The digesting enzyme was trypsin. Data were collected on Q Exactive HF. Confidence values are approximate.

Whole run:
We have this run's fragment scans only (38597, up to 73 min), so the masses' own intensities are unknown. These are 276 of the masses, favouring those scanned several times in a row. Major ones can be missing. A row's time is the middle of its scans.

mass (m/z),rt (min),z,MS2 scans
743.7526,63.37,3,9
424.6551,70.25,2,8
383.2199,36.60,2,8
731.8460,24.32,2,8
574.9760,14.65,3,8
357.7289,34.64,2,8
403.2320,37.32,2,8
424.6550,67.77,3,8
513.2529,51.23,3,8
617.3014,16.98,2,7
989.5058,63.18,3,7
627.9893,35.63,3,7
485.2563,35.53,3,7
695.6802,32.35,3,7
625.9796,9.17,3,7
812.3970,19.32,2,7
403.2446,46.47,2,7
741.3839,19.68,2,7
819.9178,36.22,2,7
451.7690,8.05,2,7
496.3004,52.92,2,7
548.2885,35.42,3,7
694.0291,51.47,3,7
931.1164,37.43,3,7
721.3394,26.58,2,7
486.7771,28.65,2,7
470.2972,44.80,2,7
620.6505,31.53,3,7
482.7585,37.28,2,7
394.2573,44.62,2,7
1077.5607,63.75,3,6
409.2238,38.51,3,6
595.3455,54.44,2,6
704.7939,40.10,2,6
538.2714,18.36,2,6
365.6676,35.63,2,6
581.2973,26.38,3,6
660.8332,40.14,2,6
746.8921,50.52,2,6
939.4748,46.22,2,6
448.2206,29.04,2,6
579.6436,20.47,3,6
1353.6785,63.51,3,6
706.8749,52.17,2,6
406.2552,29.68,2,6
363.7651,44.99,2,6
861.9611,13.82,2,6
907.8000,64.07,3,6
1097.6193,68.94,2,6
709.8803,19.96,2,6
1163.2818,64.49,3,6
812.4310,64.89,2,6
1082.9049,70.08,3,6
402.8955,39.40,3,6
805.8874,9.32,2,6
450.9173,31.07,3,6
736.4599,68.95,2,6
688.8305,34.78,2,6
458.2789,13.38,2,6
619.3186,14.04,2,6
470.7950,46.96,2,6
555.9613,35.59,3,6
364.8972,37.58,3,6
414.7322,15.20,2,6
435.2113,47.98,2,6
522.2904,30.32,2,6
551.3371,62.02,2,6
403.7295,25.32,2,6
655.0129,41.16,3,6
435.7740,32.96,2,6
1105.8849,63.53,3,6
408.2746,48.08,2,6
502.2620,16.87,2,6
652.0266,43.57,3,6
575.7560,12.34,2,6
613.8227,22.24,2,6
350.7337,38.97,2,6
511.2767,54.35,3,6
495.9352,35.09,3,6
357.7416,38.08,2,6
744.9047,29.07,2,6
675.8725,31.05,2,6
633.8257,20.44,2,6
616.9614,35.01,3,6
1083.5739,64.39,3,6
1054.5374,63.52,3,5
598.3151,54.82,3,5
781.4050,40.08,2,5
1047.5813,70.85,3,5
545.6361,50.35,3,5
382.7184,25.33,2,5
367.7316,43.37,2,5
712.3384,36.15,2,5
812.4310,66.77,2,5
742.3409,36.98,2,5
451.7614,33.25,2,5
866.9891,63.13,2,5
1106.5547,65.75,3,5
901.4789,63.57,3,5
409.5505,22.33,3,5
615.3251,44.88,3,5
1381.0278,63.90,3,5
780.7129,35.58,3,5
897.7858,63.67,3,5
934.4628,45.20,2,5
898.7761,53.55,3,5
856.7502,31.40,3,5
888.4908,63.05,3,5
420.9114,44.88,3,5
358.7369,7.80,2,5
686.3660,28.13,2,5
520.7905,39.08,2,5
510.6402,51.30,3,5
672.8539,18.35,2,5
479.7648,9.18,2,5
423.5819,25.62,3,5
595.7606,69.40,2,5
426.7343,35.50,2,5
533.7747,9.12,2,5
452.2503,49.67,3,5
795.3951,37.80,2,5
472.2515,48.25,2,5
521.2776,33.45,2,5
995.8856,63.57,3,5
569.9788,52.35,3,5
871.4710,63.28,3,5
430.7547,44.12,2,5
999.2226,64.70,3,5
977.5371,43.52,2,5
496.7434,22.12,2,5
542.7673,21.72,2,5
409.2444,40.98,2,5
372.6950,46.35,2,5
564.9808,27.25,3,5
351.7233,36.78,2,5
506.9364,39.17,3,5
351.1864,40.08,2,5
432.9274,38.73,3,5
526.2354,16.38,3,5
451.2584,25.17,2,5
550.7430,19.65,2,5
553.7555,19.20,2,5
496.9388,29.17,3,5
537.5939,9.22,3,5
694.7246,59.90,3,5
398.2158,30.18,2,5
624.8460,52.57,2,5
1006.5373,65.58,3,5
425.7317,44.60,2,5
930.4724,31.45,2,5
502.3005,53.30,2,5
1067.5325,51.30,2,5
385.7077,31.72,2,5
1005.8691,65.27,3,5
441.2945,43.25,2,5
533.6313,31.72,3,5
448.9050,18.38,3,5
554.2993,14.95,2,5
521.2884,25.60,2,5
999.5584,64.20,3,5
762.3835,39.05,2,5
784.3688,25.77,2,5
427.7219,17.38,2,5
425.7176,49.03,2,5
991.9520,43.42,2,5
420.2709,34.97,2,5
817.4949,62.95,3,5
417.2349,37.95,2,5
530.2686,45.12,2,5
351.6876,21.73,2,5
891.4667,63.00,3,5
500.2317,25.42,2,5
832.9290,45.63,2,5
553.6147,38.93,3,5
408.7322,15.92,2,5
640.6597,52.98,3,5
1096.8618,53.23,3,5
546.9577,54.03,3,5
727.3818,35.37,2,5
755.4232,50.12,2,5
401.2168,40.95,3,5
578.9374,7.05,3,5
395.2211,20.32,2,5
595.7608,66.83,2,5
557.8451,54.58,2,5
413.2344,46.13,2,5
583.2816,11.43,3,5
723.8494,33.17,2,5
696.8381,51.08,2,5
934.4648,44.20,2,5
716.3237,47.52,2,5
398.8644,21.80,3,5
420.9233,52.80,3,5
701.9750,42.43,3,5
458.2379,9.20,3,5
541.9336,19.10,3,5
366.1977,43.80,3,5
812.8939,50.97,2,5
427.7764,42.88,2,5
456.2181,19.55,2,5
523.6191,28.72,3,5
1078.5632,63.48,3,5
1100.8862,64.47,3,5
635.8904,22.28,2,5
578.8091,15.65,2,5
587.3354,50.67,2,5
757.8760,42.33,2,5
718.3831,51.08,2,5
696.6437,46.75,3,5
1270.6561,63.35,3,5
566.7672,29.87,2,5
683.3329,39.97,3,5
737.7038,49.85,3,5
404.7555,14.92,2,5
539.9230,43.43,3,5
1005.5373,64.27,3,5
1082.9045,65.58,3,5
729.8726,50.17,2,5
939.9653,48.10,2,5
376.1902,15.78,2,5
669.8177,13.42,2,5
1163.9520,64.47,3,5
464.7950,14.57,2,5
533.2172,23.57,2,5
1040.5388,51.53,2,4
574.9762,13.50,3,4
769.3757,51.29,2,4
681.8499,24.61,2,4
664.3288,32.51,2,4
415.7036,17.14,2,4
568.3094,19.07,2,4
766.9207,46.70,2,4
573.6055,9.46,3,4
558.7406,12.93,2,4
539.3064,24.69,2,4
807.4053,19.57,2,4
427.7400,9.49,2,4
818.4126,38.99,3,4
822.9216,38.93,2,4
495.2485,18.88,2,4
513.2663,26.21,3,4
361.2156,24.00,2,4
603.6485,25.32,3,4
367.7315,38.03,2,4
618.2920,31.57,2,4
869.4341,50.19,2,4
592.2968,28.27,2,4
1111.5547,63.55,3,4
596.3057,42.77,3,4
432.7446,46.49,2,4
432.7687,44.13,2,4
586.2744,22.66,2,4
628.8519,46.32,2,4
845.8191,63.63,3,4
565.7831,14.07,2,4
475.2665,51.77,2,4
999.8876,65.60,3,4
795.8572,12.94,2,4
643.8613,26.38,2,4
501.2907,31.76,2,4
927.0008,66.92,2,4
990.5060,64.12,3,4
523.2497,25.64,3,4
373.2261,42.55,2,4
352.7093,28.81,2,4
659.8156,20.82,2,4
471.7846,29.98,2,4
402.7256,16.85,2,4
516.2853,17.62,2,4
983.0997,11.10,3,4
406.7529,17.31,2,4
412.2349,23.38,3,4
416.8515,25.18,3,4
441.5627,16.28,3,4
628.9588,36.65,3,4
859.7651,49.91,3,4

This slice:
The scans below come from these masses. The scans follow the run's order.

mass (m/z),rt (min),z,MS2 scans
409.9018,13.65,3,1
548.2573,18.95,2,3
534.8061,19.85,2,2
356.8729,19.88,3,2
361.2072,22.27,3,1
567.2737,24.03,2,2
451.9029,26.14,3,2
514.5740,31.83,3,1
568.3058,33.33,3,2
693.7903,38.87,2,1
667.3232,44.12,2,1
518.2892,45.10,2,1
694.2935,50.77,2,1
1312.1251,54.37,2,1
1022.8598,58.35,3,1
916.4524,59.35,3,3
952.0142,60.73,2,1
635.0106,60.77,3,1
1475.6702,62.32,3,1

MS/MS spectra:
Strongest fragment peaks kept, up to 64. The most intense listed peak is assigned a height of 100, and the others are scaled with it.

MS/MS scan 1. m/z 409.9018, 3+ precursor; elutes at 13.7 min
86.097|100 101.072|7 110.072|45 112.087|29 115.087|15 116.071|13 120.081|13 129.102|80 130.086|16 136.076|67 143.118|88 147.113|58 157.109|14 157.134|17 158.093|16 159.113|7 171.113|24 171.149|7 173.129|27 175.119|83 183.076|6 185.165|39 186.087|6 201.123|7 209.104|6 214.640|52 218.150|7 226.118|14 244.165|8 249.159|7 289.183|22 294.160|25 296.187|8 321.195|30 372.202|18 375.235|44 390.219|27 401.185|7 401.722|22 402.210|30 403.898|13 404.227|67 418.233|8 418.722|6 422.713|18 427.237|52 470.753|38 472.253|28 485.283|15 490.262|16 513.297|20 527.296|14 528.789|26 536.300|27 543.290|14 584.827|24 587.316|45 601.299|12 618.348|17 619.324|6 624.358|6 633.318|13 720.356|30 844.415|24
Fragment matches: 175.12 y1 +R, 375.24 y3 +SL, 490.26 y4 +D, 587.32 y5 +P, 294.16 y5²⁺, 536.30 y9²⁺, 372.20 b3 +RQS, 485.28 b4 +L, 321.20 b5²⁺ +R, 427.24 b7²⁺ +PD, 470.75 b8²⁺ +S, 527.30 b9²⁺ +L, 157.11 y1-H2O, 158.09 y1-NH3, 472.25 y4-H2O, 624.36 b5-NH3, 418.23 b7-H2O²⁺, 418.72 b7-NH3²⁺, 403.90 precursor-H2O³⁺, 404.23 precursor-NH3³⁺, 86.10 immonium L/I, 101.07 immonium Q, 112.09 immonium R-NH3
Peptide call: RQSLRPDSLR
Certainty: 75%
Other possibilities: none of these 25%

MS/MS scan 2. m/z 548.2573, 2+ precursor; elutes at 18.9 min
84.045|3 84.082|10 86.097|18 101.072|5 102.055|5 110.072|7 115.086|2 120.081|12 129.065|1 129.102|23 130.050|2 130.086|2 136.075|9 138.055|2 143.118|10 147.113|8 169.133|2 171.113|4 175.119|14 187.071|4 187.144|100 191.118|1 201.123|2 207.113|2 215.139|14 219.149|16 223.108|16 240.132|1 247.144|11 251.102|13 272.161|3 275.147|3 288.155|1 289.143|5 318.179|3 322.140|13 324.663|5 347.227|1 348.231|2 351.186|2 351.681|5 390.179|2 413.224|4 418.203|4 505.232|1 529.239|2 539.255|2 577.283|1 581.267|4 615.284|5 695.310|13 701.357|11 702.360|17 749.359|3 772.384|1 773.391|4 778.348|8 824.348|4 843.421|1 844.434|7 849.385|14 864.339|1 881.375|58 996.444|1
Fragment matches: 175.12 y1 +R, 418.20 y3 +NE, 581.27 y4 +Y, 695.31 y5 +N, 824.35 y6 +E, 881.38 y7 +G, 215.14 b2 +TL, 272.16 b3 +G, 864.34 y7-NH3, 187.14 a2, 539.26 precursor-H2O²⁺, 143.12 internal LG-CO, 171.11 internal LG, 187.07 internal GE, 84.05 immonium E-H2O, 86.10 immonium L/I, 102.06 immonium E, 136.08 immonium Y
Peptide call: TLGENYNER
Certainty: 99%
Other possibilities: none in contention

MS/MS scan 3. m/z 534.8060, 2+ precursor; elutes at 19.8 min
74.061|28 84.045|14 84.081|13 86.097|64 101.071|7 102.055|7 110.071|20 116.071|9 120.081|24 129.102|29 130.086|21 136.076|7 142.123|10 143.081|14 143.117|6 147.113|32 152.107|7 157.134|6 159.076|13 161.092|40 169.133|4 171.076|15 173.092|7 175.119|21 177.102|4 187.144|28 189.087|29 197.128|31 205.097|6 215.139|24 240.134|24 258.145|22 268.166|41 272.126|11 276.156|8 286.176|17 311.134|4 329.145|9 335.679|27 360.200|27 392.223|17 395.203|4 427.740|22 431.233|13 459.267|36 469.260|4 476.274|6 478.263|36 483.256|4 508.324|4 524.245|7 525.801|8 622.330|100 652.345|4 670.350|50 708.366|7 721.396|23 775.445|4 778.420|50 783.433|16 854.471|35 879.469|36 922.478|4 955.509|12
Fragment matches: 147.11 y1 +K, 276.16 y2 +E, 476.27 y4 +SI, 670.35 y6 +HG, 335.68 y6²⁺, 783.43 y7 +L, 392.22 y7²⁺, 854.47 y8 +A, 427.74 y8²⁺, 955.51 y9 +T, 478.26 y9²⁺, 215.14 b2 +LT, 286.18 b3 +A, 129.10 y1-H2O, 130.09 y1-NH3, 258.15 y2-H2O, 652.35 y6-H2O, 469.26 y9-H2O²⁺, 197.13 b2-H2O, 268.17 b3-H2O, 775.45 b8-H2O, 187.14 a2, 525.80 precursor-H2O²⁺, 173.09 internal TA, 395.20 internal LHGS, 74.06 immonium T, 84.05 immonium E-H2O, 84.08 immonium K-NH3, 86.10 immonium L/I, 102.06 immonium E, 110.07 immonium H
Peptide call: LTALHGSIEK
Certainty: 99%
Other possibilities: none in contention
Apparently also in the isolation window: TSTGVYVANR/2 at m/z 534.28, with 175.12 y1, 189.09 b2, 360.20 y3, 459.27 y4, 622.33 y5, 721.40 y6, 778.42 y7, 879.47 y8

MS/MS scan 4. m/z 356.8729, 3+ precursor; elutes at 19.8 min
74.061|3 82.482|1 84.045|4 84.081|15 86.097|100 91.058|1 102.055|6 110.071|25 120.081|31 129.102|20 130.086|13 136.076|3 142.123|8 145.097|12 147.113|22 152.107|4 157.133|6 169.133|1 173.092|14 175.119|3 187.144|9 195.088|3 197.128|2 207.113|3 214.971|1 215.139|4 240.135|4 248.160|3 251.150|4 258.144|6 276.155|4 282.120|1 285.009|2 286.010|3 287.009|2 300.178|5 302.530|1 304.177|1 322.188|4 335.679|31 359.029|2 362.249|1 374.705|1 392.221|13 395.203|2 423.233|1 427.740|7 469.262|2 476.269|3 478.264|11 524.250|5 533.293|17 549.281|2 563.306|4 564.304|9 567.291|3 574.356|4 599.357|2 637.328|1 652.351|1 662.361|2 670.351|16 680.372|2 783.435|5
The same neutral mass as scan 3, in a different charge state and at about the same time. Recurring here: scan 3's y2, y4, y6, y6²⁺, y7, y7²⁺, y8²⁺ and y9²⁺.
Fragment matches: 147.11 y1 +K, 74.06 y1²⁺, 276.16 y2 +E, 476.27 y4 +SI, 533.29 y5 +G, 670.35 y6 +H, 335.68 y6²⁺, 783.44 y7 +L, 392.22 y7²⁺, 427.74 y8²⁺ +A, 478.26 y9²⁺ +T, 215.14 b2 +LT, 680.37 b7, 129.10 y1-H2O, 130.09 y1-NH3, 258.14 y2-H2O, 469.26 y9-H2O²⁺, 197.13 b2-H2O, 662.36 b7-H2O, 187.14 a2, 145.10 internal TA-CO, 173.09 internal TA, 195.09 internal HG, 251.15 internal LH, 282.12 internal HGS, 322.19 internal ALH, 395.20 internal LHGS, 423.23 internal TALH, 84.05 immonium E-H2O, 84.08 immonium K-NH3, 86.10 immonium L/I, 102.06 immonium E, 110.07 immonium H
Peptide call: LTALHGSIEK
Certainty: 99%
Other possibilities: none in contention

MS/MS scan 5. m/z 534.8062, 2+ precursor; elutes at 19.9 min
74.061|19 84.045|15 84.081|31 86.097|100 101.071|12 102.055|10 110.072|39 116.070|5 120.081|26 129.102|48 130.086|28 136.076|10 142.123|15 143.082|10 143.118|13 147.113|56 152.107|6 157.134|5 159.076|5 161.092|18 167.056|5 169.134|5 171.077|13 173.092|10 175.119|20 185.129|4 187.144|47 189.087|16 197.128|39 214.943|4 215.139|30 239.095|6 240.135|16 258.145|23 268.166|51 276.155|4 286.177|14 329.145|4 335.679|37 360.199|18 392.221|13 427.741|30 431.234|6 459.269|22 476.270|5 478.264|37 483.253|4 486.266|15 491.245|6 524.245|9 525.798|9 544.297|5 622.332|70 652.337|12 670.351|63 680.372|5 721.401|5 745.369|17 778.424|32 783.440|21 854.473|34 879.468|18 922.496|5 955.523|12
The same precursor as scan 3 and at about the same time. Recurring here: scan 3's y6, y6²⁺, y7, y7²⁺, y8, y8²⁺, y9 and y9²⁺.
Fragment matches: 147.11 y1 +K, 276.16 y2 +E, 476.27 y4 +SI, 670.35 y6 +HG, 335.68 y6²⁺, 783.44 y7 +L, 392.22 y7²⁺, 854.47 y8 +A, 427.74 y8²⁺, 955.52 y9 +T, 478.26 y9²⁺, 215.14 b2 +LT, 286.18 b3 +A, 680.37 b7, 922.50 b9 +IE, 129.10 y1-H2O, 130.09 y1-NH3, 258.15 y2-H2O, 652.34 y6-H2O, 197.13 b2-H2O, 268.17 b3-H2O, 187.14 a2, 525.80 precursor-H2O²⁺, 157.13 internal AL-CO, 173.09 internal TA, 185.13 internal AL, 74.06 immonium T, 84.05 immonium E-H2O, 84.08 immonium K-NH3, 86.10 immonium L/I, 102.06 immonium E, 110.07 immonium H
Peptide call: LTALHGSIEK
Certainty: 99%
Other possibilities: none in contention
Apparently also in the isolation window: TSTGVYVANR/2 at m/z 534.28, with 175.12 y1, 189.09 b2, 360.20 y3, 459.27 y4, 622.33 y5, 721.40 y6, 778.42 y7, 879.47 y8

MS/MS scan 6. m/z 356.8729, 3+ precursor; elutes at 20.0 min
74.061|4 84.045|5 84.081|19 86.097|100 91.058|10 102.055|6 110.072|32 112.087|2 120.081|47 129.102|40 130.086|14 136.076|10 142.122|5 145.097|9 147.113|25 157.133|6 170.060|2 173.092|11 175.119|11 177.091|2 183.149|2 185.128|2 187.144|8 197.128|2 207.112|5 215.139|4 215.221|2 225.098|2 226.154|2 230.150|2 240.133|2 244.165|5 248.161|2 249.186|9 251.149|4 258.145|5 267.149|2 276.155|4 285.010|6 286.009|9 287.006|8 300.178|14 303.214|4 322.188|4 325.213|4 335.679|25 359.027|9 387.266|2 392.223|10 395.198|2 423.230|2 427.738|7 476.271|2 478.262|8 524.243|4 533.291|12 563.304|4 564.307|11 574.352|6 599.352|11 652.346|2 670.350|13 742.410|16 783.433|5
The same precursor as scan 4 and at about the same time. Recurring here: scan 4's y4, y5, y6, y6²⁺, y7, y7²⁺, y8²⁺ and y9²⁺.
Fragment matches: 147.11 y1 +K, 74.06 y1²⁺, 276.16 y2 +E, 476.27 y4 +SI, 533.29 y5 +G, 267.15 y5²⁺, 670.35 y6 +H, 335.68 y6²⁺, 783.43 y7 +L, 392.22 y7²⁺, 427.74 y8²⁺ +A, 478.26 y9²⁺ +T, 215.14 b2 +LT, 129.10 y1-H2O, 130.09 y1-NH3, 258.15 y2-H2O, 652.35 y6-H2O, 197.13 b2-H2O, 187.14 a2, 145.10 internal TA-CO, 157.13 internal AL-CO, 173.09 internal TA, 185.13 internal AL, 251.15 internal LH, 322.19 internal ALH, 84.05 immonium E-H2O, 84.08 immonium K-NH3, 86.10 immonium L/I, 102.06 immonium E, 110.07 immonium H
Peptide call: LTALHGSIEK
Certainty: 99%
Other possibilities: none in contention

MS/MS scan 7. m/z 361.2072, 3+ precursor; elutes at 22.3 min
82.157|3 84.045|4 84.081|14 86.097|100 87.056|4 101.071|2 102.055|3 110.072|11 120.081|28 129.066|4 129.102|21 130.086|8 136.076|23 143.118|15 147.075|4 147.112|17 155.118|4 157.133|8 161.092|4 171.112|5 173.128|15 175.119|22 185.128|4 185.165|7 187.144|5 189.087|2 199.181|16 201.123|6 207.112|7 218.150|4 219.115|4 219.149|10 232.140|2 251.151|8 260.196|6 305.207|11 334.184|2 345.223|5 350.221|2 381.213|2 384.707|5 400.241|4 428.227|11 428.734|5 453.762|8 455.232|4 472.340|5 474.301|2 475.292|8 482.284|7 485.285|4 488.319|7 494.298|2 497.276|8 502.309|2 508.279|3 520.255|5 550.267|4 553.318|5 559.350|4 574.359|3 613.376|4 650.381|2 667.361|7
Fragment matches: 175.12 y1 +R, 232.14 y2 +G, 345.22 y3 +L, 482.28 y4 +H, 553.32 y5 +A, 667.36 y6 +N, 334.18 y6²⁺, 384.71 y7²⁺ +T, 428.23 y8²⁺ +S, 199.18 a2, 86.10 immonium L/I, 87.06 immonium N, 110.07 immonium H
Peptide call: LLSTNAHLGR
Certainty: 99%
Other possibilities: none in contention

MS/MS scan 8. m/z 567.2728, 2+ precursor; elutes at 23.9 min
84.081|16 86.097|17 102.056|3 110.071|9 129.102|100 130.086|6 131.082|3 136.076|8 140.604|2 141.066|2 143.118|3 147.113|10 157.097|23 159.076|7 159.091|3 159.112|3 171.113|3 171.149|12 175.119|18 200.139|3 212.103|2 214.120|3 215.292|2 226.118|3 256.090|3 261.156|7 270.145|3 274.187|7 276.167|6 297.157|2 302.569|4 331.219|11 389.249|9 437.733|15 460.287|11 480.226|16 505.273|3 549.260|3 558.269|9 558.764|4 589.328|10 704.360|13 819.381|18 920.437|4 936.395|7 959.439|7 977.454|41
Fragment matches: 175.12 y1 +R, 276.17 y2 +T, 389.25 y3 +L, 460.29 y4 +A, 704.36 y6 +ED, 819.38 y7 +D, 920.44 y8 +T, 977.45 y9 +G, 157.10 b2 +GV, 214.12 b3 +G, 959.44 b10, 480.23 y9-H2O²⁺, 297.16 b4-H2O, 129.10 a2, 558.27 precursor-H2O²⁺, 558.76 precursor-NH3²⁺, 131.08 internal GT-CO, 141.07 internal GT-H2O, 159.08 internal GT, 86.10 immonium L/I, 102.06 immonium E
Peptide call: GVGTDEDALTR
Certainty: 98%
Other possibilities: none in contention

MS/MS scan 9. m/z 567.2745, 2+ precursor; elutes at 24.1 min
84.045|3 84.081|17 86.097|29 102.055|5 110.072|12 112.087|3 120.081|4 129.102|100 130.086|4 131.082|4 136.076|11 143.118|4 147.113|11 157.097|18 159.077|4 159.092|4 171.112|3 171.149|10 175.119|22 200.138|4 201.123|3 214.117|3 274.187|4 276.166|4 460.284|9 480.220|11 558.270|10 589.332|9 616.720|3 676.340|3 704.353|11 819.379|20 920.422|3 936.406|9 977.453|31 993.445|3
The same precursor as scan 8 and at about the same time. The peaks in common include that scan's b3, y1, y2, y4, y6, y7, y8 and y9.
Fragment matches: 175.12 y1 +R, 276.17 y2 +T, 460.28 y4 +AL, 704.35 y6 +ED, 819.38 y7 +D, 920.42 y8 +T, 977.45 y9 +G, 157.10 b2 +GV, 214.12 b3 +G, 480.22 y9-H2O²⁺, 129.10 a2, 558.27 precursor-H2O²⁺, 131.08 internal GT-CO, 159.08 internal GT, 84.05 immonium E-H2O, 86.10 immonium L/I, 102.06 immonium E, 112.09 immonium R-NH3
Peptide call: GVGTDEDALTR
Certainty: 99%
Other possibilities: none in contention

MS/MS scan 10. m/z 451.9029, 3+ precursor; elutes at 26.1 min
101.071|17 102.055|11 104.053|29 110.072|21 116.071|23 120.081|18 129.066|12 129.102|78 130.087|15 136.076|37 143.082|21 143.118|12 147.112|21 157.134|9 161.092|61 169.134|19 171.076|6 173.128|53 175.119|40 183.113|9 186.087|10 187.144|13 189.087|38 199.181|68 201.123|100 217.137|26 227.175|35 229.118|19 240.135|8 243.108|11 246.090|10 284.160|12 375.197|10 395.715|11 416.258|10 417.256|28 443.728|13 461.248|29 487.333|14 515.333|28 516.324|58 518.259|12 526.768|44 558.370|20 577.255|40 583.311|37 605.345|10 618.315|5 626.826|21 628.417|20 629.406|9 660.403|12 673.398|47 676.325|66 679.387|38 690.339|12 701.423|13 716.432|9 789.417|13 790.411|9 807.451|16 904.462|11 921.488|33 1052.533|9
Fragment matches: 147.11 y1 +K, 417.26 y3 +NR, 516.32 y4 +V, 679.39 y5 +Y, 807.45 y6 +Q, 921.49 y7 +N, 461.25 y7²⁺, 1052.53 y8 +M, 526.77 y8²⁺, 583.31 y9²⁺ +L, 626.83 y10²⁺ +S, 189.09 b2 +TS, 129.10 y1-H2O, 130.09 y1-NH3, 395.72 y6-NH3²⁺, 904.46 y7-NH3, 518.26 y8-NH3²⁺, 618.32 y10-NH3²⁺, 171.08 b2-H2O, 284.16 b3-H2O, 161.09 a2, 101.07 immonium Q, 104.05 immonium M, 136.08 immonium Y
Peptide call: TSLMNQYVNRK
Certainty: 99%
Other possibilities: none in contention

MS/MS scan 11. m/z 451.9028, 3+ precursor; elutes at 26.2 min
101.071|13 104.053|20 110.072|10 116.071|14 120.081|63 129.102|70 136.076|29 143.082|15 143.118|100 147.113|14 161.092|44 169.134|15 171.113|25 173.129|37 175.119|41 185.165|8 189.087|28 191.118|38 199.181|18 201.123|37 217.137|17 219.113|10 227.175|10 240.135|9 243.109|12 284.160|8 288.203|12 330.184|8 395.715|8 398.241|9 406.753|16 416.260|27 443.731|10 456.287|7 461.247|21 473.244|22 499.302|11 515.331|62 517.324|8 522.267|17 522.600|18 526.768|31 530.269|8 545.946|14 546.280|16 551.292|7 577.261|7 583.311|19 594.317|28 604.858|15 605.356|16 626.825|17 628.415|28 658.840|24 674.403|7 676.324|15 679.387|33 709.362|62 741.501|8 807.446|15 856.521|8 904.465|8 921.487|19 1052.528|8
The same precursor as scan 10 and at about the same time. Recurring here: scan 10's y5, y6, y7, y7²⁺, y8, y8²⁺, y9²⁺ and y10²⁺.
Fragment matches: 147.11 y1 +K, 679.39 y5, 807.45 y6 +Q, 921.49 y7 +N, 461.25 y7²⁺, 1052.53 y8 +M, 526.77 y8²⁺, 583.31 y9²⁺ +L, 626.83 y10²⁺ +S, 189.09 b2 +TS, 129.10 y1-H2O, 499.30 y4-NH3, 395.72 y6-NH3²⁺, 904.47 y7-NH3, 284.16 b3-H2O, 161.09 a2, 101.07 immonium Q, 104.05 immonium M, 136.08 immonium Y
Peptide call: TSLMNQYVNRK
Certainty: 99%
Other possibilities: none in contention

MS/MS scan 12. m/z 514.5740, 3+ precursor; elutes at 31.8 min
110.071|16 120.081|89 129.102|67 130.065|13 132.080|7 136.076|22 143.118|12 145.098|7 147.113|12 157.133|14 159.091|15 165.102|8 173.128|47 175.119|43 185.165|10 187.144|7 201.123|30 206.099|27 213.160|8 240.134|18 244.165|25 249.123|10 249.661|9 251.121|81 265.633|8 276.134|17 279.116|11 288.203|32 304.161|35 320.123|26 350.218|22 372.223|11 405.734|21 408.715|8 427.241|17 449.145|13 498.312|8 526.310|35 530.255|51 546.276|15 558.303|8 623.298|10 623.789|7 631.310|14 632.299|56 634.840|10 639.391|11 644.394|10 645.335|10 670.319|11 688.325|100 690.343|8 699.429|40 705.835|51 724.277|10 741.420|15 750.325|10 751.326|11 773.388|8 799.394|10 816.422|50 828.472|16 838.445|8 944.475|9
Fragment matches: 175.12 y1 +R, 304.16 y2 +E, 688.33 y6, 816.42 y7 +K, 408.72 y7²⁺, 944.48 y8 +Q, 546.28 y9²⁺ +F, 632.30 y11²⁺ +GD, 705.84 y12²⁺ +F, 279.12 b2 +MF, 670.32 y6-H2O, 799.39 y7-NH3, 623.30 y11-H2O²⁺, 623.79 y11-NH3²⁺, 251.12 a2, 276.13 internal FQ, 320.12 internal FGD, 120.08 immonium F
Peptide call: MFGDFQKDTPAER
Certainty: 99%
Other possibilities: none in contention

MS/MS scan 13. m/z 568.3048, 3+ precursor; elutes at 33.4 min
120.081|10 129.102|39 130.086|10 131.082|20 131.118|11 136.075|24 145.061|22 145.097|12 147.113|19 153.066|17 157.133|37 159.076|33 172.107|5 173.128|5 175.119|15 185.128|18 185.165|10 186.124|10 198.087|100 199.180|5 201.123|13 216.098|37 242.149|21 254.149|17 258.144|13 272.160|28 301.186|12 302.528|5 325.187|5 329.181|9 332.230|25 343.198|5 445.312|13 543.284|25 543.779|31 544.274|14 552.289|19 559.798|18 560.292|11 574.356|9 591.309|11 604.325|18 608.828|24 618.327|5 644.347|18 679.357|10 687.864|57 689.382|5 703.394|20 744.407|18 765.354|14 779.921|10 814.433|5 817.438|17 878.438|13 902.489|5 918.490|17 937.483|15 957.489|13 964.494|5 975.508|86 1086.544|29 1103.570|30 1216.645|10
Fragment matches: 147.11 y1 +K, 332.23 y3 +GK, 445.31 y4 +I, 574.36 y5 +E, 703.39 y6 +E, 817.44 y7 +N, 918.49 y8 +T, 975.51 y9 +G, 1103.57 y10 +Q, 552.29 y10²⁺, 1216.65 y11 +L, 608.83 y11²⁺, 644.35 y12²⁺ +A, 687.86 y13²⁺ +S, 744.41 y14²⁺ +L, 779.92 y15²⁺ +A, 145.06 b2 +GS, 216.10 b3 +A, 329.18 b4 +L, 129.10 y1-H2O, 130.09 y1-NH3, 343.20 y6-H2O²⁺, 957.49 y9-H2O, 1086.54 y10-NH3, 543.28 y10-H2O²⁺, 543.78 y10-NH3²⁺, 679.36 y13-NH3²⁺, 814.43 y16-H2O²⁺, 198.09 b3-H2O, 301.19 a4, 131.08 internal SA-CO, 157.13 internal AL-CO, 159.08 internal SA, 173.13 internal LS-CO, 185.13 internal AL, 186.12 internal GK, 201.12 internal LS, 242.15 internal LQ, 254.15 internal SAL-H2O, 272.16 internal SAL
Peptide call: GSALSALQGTNEEIGKK
Certainty: 99%
Other possibilities: none in contention

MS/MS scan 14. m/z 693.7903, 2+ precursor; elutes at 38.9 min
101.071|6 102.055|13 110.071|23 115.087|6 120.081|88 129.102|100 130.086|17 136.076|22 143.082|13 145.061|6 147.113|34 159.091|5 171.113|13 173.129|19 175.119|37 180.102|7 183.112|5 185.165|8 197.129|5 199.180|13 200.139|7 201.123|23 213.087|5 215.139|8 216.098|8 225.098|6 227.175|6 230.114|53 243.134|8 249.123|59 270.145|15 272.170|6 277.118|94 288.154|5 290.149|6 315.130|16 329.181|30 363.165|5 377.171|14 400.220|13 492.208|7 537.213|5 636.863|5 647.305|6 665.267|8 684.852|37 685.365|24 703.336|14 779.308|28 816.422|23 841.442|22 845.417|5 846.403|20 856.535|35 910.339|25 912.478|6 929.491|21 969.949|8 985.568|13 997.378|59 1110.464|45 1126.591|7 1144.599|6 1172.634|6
Fragment matches: 175.12 y1 +R, 290.15 y2 +D, 377.17 y3 +S, 537.21 y4 +C(+57.02), 665.27 y5 +Q, 779.31 y6 +N, 910.34 y7 +M, 997.38 y8 +S, 1110.46 y9 +L, 277.12 b2 +FE, 249.12 a2, 101.07 immonium Q, 102.06 immonium E, 120.08 immonium F
Peptide call: FELSMNQC(+57.02)SDR
Certainty: 99%
Other possibilities: none in contention

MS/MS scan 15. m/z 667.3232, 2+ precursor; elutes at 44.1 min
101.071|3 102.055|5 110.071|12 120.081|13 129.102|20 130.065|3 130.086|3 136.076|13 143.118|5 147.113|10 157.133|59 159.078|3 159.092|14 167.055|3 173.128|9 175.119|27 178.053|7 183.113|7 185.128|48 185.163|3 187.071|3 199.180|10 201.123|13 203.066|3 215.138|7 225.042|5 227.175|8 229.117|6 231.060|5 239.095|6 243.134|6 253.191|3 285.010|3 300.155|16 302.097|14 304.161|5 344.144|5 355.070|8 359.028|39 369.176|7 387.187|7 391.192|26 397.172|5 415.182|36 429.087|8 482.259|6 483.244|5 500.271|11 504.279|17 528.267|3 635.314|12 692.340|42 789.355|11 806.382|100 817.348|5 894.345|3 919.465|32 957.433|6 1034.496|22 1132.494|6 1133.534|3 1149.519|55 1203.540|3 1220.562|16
Fragment matches: 175.12 y1 +R, 304.16 y2 +E, 391.19 y3 +S, 504.28 y4 +I, 635.31 y5 +M, 692.34 y6 +G, 806.38 y7 +N, 919.47 y8 +I, 1034.50 y9 +D, 1149.52 y10 +D, 1220.56 y11 +A, 185.13 b2 +LA, 300.16 b3 +D, 415.18 b4 +D, 528.27 b5 +I, 789.36 y7-NH3, 1132.49 y10-NH3, 1203.54 y11-NH3, 397.17 b4-H2O, 157.13 a2, 387.19 a4, 500.27 a5, 159.08 internal AD-CO, 173.13 internal IS-CO, 183.11 internal IS-H2O, 187.07 internal AD, 201.12 internal IS, 203.07 internal DD-CO, 229.12 internal DI, 231.06 internal DD, 302.10 internal ADD, 344.14 internal DDI, 102.06 immonium E
Peptide call: LADDINGMISER
Certainty: 99%
Other possibilities: none in contention

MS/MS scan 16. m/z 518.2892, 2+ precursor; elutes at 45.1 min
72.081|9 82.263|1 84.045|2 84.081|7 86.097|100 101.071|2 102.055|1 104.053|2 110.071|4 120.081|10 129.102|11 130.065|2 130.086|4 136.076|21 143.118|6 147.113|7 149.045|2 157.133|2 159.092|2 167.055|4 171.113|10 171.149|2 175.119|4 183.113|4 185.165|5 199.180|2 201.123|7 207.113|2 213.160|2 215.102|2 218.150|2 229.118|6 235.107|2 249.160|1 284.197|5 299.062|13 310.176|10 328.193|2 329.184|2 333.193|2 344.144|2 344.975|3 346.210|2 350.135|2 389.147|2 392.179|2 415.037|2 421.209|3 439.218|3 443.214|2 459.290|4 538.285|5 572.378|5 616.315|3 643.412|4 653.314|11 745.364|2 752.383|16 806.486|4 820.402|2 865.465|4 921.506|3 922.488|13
Fragment matches: 147.11 y1 +K, 310.18 y2 +Y, 439.22 y3 +E, 538.29 y4 +V, 653.31 y5 +D, 752.38 y6 +V, 865.47 y7 +I, 922.49 y8 +G, 171.11 b2 +LG, 284.20 b3 +I, 129.10 y1-H2O, 130.09 y1-NH3, 421.21 y3-H2O, 143.12 a2, 185.17 internal IV-CO, 201.12 internal VE-CO, 213.16 internal IV, 215.10 internal VD, 229.12 internal VE, 344.14 internal DVE, 392.18 internal VEY, 443.21 internal VDVE, 72.08 immonium V, 84.05 immonium E-H2O, 84.08 immonium K-NH3, 86.10 immonium L/I, 102.06 immonium E, 136.08 immonium Y
Peptide call: LGIVDVEYK
Certainty: 99%
Other possibilities: none in contention

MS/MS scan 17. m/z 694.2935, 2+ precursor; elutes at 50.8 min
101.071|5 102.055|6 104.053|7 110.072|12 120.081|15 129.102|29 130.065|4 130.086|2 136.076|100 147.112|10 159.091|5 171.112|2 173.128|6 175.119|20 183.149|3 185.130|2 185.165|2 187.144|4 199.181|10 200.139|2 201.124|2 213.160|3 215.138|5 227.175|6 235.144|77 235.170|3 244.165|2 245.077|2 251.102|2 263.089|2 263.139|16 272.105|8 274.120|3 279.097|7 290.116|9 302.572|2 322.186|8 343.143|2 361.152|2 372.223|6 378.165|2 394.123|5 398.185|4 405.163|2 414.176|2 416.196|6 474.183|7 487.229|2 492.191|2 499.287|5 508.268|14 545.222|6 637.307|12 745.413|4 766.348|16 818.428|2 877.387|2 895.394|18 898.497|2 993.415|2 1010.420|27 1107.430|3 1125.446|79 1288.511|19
Fragment matches: 175.12 y1 +R, 322.19 y2 +F, 508.27 y3 +W, 637.31 y4 +E, 766.35 y5 +E, 895.39 y6 +E, 1010.42 y7 +D, 1125.45 y8 +D, 1288.51 y9 +Y, 263.14 b2 +VY, 378.17 b3 +D, 877.39 y6-H2O, 1107.43 y8-H2O, 235.14 a2, 245.08 internal DE, 251.10 internal YD-CO, 279.10 internal YD, 394.12 internal YDD, 102.06 immonium E, 120.08 immonium F, 136.08 immonium Y, 159.09 immonium W
Peptide call: VYDDEEEWFR
Certainty: 99%
Other possibilities: none in contention

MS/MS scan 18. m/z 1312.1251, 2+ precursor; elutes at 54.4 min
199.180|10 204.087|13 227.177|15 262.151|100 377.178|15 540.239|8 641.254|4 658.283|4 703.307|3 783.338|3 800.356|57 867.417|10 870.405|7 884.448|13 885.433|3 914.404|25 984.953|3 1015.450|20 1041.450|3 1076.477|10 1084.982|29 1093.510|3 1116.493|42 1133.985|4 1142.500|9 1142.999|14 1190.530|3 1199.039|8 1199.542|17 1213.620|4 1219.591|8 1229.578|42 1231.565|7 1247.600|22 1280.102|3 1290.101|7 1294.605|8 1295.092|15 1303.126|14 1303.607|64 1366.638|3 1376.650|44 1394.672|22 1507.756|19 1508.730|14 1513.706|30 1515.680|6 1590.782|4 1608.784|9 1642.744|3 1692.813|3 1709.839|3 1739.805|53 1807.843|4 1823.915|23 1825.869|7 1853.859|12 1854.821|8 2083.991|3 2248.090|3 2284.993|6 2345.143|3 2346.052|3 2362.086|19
Fragment matches: 262.15 y2 +SR, 377.18 y3 +D, 540.24 y4 +Y, 703.31 y5 +Y, 800.36 y6 +P, 914.40 y7 +N, 1015.45 y8 +T, 1116.49 y9 +T, 1229.58 y10 +L, 1376.65 y11 +F, 1513.71 y12 +H, 1642.74 y13 +E, 1739.81 y14 +P, 870.41 y14²⁺, 1853.86 y15 +N, 1084.98 y18²⁺ +SNN, 1142.50 y19²⁺ +D, 1199.04 y20²⁺ +I, 227.18 b2 +II, 884.45 b8, 1247.60 b11 +PEH, 1394.67 b12 +F, 1507.76 b13 +L, 1608.78 b14 +T, 1709.84 b15 +T, 1823.92 b16 +N, 2083.99 b18 +PY, 2362.09 b20 +YD, 783.34 y6-NH3, 1076.48 y18-NH3²⁺, 1133.99 y19-NH3²⁺, 1190.53 y20-NH3²⁺, 867.42 b8-NH3, 1093.51 b10-NH3, 1590.78 b14-H2O, 1692.81 b15-NH3, 199.18 a2, 1303.13 precursor-H2O²⁺, 1303.61 precursor-NH3²⁺, 1143.00 y19²⁺ iso1, 1199.54 y20²⁺ iso1
Peptide call: IIIDSNNNPEHFLTTNPYYDSR
Certainty: 99%
Other possibilities: none in contention

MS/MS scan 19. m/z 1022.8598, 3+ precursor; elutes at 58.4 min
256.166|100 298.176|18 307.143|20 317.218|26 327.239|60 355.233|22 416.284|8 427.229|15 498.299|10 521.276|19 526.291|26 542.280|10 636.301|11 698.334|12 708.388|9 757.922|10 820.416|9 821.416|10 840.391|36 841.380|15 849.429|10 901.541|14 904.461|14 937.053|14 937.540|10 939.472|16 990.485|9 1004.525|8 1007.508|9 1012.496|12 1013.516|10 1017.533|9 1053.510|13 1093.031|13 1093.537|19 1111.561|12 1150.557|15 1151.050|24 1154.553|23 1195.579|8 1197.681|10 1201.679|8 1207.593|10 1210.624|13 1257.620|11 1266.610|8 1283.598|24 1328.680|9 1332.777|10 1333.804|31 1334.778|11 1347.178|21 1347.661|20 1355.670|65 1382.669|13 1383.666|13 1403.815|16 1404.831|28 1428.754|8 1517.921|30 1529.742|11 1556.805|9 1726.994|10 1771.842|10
Fragment matches: 307.14 y2 +C(+57.02)K, 521.28 y4 +TI, 636.30 y5 +D, 840.39 y7 +GF, 939.47 y8 +V, 1053.51 y9 +N, 1154.55 y10 +T, 1283.60 y11 +E, 1382.67 y12 +V, 1529.74 y13 +F, 1771.84 y15 +NQ, 1093.03 y19²⁺, 1150.56 y20²⁺ +N(+0.98), 1257.62 y22²⁺ +TL, 1355.67 y24²⁺ +PV, 256.17 b3 +VVG, 355.23 b4 +V, 937.54 b10, 1347.18 y24-NH3²⁺, 327.24 a4, 298.18 internal PVT, 526.29 internal PVTLN(+0.98), 1093.54 y19²⁺ iso1, 1151.05 y20²⁺ iso1, 1383.67 y12 iso1
Peptide call: VVGVPVTLN(+0.98)GDLKNQFVETNVGFDTIC(+57.02)K picked at isotope +2
Certainty: 85%
Other possibilities: none of these 15%

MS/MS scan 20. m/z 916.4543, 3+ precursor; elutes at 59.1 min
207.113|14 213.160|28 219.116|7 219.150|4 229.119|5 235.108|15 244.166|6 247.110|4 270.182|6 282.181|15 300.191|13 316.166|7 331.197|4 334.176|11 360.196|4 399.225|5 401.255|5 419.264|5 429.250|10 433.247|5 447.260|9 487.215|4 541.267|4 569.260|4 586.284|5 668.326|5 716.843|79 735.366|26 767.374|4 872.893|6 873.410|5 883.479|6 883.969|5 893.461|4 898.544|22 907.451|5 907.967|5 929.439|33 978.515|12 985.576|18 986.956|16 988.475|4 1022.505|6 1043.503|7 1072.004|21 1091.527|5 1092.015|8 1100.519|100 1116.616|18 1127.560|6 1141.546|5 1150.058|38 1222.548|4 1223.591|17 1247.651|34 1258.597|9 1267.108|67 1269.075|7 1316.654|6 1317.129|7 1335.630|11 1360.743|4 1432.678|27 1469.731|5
Fragment matches: 978.52 y8, 1469.73 y12, 735.37 y12²⁺, 872.89 y14²⁺ +C(+57.02)D, 929.44 y15²⁺ +L, 986.96 y16²⁺ +D, 1043.50 y17²⁺ +I, 1072.00 y18²⁺ +G, 1100.52 y19²⁺ +G, 1150.06 y20²⁺ +V, 1223.59 y21²⁺ +F, 1267.11 y22²⁺ +S, 1316.65 y23²⁺ +V, 213.16 b2 +IV, 300.19 b3 +S, 447.26 b4 +F, 1091.53 y19-H2O²⁺, 1092.02 y19-NH3²⁺, 1141.55 y20-NH3²⁺, 282.18 b3-H2O, 429.25 b4-H2O, 1258.60 b12-H2O, 419.26 a4, 207.11 internal SF-CO, 229.12 internal ID, 235.11 internal SF, 316.17 internal VSF-H2O, 334.18 internal VSF, 399.23 internal GIDL, 433.25 internal VSFV
Peptide call: IVSFVGGIDLC(+57.02)DGRYDTAFHSLFR picked at isotope +2
Certainty: 99%
Other possibilities: none in contention

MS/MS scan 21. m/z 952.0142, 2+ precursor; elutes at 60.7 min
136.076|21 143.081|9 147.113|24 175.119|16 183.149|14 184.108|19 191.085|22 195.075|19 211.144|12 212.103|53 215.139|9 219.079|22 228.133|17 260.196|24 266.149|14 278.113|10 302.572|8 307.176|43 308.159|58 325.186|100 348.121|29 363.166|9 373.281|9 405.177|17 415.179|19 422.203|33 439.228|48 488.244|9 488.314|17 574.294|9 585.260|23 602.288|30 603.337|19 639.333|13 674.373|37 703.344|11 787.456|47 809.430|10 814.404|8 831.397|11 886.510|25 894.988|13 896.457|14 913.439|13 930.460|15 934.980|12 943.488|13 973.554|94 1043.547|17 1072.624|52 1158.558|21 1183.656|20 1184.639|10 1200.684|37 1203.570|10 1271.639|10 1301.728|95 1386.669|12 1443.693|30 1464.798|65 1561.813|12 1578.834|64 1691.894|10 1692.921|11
Fragment matches: 147.11 y1 +K, 260.20 y2 +L, 373.28 y3 +I, 488.31 y4 +D, 603.34 y5 +D, 674.37 y6 +A, 787.46 y7 +I, 886.51 y8 +V, 973.55 y9 +S, 1072.62 y10 +V, 1200.68 y11 +Q, 1301.73 y12 +T, 1464.80 y13 +Y, 1578.83 y14 +N, 1691.89 y15 +L, 894.99 y16²⁺ +P, 212.10 b2 +NP, 325.19 b3 +L, 439.23 b4 +N, 602.29 b5 +Y, 703.34 b6 +T, 831.40 b7 +Q, 930.46 b8 +V, 1183.66 y11-NH3, 1561.81 y14-NH3, 195.08 b2-NH3, 307.18 b3-H2O, 308.16 b3-NH3, 422.20 b4-NH3, 585.26 b5-NH3, 913.44 b8-NH3, 184.11 a2, 574.29 a5, 943.49 precursor-NH3²⁺, 183.15 internal PL-CO, 211.14 internal PL, 228.13 internal LN, 278.11 internal NY, 415.18 internal IADD, 136.08 immonium Y
Peptide call: NPLNYTQVSVIADDILK
Certainty: 50%
Other possibilities: NPLNYTQVSVLADDILK 50%
The I/L forms fit the peaks equally well.

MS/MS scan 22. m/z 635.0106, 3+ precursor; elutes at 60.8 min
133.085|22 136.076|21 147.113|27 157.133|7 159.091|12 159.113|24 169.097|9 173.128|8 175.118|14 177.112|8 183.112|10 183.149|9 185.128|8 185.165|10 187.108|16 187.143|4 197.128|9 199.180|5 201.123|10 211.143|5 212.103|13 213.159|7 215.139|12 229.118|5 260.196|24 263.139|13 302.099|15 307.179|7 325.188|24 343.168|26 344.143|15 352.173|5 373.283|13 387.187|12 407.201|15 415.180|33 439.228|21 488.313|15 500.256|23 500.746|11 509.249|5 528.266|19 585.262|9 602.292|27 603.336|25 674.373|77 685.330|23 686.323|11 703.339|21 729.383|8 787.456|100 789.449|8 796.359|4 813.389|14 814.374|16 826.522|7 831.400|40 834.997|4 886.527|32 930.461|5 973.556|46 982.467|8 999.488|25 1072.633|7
Fragment matches: 147.11 y1 +K, 260.20 y2 +L, 373.28 y3 +I, 187.14 y3²⁺, 488.31 y4 +D, 603.34 y5 +D, 674.37 y6 +A, 787.46 y7 +I, 886.53 y8 +V, 973.56 y9 +S, 1072.63 y10 +V, 212.10 b2 +NP, 325.19 b3 +L, 439.23 b4 +N, 602.29 b5 +Y, 703.34 b6 +T, 831.40 b7 +Q, 930.46 b8 +V, 307.18 b3-H2O, 585.26 b5-NH3, 685.33 b6-H2O, 686.32 b6-NH3, 813.39 b7-H2O, 814.37 b7-NH3, 999.49 b9-H2O, 157.13 internal IA-CO, 159.11 internal VS-CO, 169.10 internal VS-H2O, 183.15 internal PL-CO, 185.13 internal IA, 185.17 internal VI-CO, 187.11 internal VS, 201.12 internal DI-CO, 211.14 internal PL, 213.16 internal VI, 229.12 internal DI, 302.10 internal ADD, 344.14 internal DDI, 415.18 internal IADD, 136.08 immonium Y
Peptide call: NPLNYTQVSVIADDILK
Certainty: 50%
Other possibilities: NPLNYTQVSVLADDILK 50%
The I/L forms fit the peaks equally well.

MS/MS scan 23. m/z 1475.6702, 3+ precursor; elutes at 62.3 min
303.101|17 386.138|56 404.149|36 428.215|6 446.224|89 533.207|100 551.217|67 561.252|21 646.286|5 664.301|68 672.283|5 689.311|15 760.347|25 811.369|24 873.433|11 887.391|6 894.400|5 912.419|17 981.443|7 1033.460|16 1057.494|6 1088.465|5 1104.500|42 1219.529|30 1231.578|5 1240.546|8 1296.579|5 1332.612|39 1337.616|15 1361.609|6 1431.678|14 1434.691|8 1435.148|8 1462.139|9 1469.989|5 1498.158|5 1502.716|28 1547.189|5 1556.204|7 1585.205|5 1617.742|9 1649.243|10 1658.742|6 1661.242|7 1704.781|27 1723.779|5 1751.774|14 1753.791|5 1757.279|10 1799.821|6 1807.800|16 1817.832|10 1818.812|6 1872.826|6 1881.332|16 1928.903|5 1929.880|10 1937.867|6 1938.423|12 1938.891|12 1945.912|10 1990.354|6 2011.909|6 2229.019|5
Fragment matches: 1817.83 y17, 1945.91 y18 +Q, 1231.58 y22²⁺, 1337.62 y24²⁺ +PD, 1556.20 y28²⁺, 1649.24 y30²⁺ +SV, 1757.28 y32²⁺ +SE, 1807.80 y33²⁺ +T, 1881.33 y34²⁺ +F, 1937.87 y35²⁺ +L, 303.10 b2 +(+42.01)-ME, 404.15 b3 +T, 551.22 b4 +F, 664.30 b5 +L, 811.37 b6 +F, 912.42 b7 +T, 1751.77 b15, 1240.55 b21²⁺, 1799.82 y17-H2O, 1928.90 y18-NH3, 1547.19 y28-H2O²⁺, 1704.78 y31-H2O²⁺, 1872.83 y34-NH3²⁺, 386.14 b3-H2O, 533.21 b4-H2O, 646.29 b5-H2O, 894.40 b7-H2O, 981.44 b8-H2O, 1296.58 b11-H2O, 1469.99 precursor-NH3³⁺, 428.22 internal LAQD
Peptide call: (+42.01)-METFLFTSESVNEGHPDKLC(+57.02)DQVSDAVLDAC(+57.02)LAQDPESK
Certainty: 90%
Other possibilities: none in contention

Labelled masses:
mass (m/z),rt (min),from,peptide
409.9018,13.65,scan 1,RQSLRPDSLR (uncertain)
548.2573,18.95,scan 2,TLGENYNER
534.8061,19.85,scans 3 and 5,LTALHGSIEK
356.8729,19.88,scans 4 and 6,LTALHGSIEK
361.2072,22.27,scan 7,LLSTNAHLGR
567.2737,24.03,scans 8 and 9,GVGTDEDALTR
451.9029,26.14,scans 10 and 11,TSLMNQYVNRK
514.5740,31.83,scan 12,MFGDFQKDTPAER
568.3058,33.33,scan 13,GSALSALQGTNEEIGKK
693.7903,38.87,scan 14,FELSMNQC(+57.02)SDR
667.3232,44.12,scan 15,LADDINGMISER
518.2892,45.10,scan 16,LGIVDVEYK
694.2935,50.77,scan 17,VYDDEEEWFR
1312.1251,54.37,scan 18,IIIDSNNNPEHFLTTNPYYDSR
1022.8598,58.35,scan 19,VVGVPVTLN(+0.98)GDLKNQFVETNVGFDTIC(+57.02)K picked at isotope +2
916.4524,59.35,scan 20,IVSFVGGIDLC(+57.02)DGRYDTAFHSLFR picked at isotope +2
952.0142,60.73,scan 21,NPLNYTQVSVIADDILK (I or L uncertain)
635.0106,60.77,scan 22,NPLNYTQVSVIADDILK (I or L uncertain)
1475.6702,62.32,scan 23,(+42.01)-METFLFTSESVNEGHPDKLC(+57.02)DQVSDAVLDAC(+57.02)LAQDPESK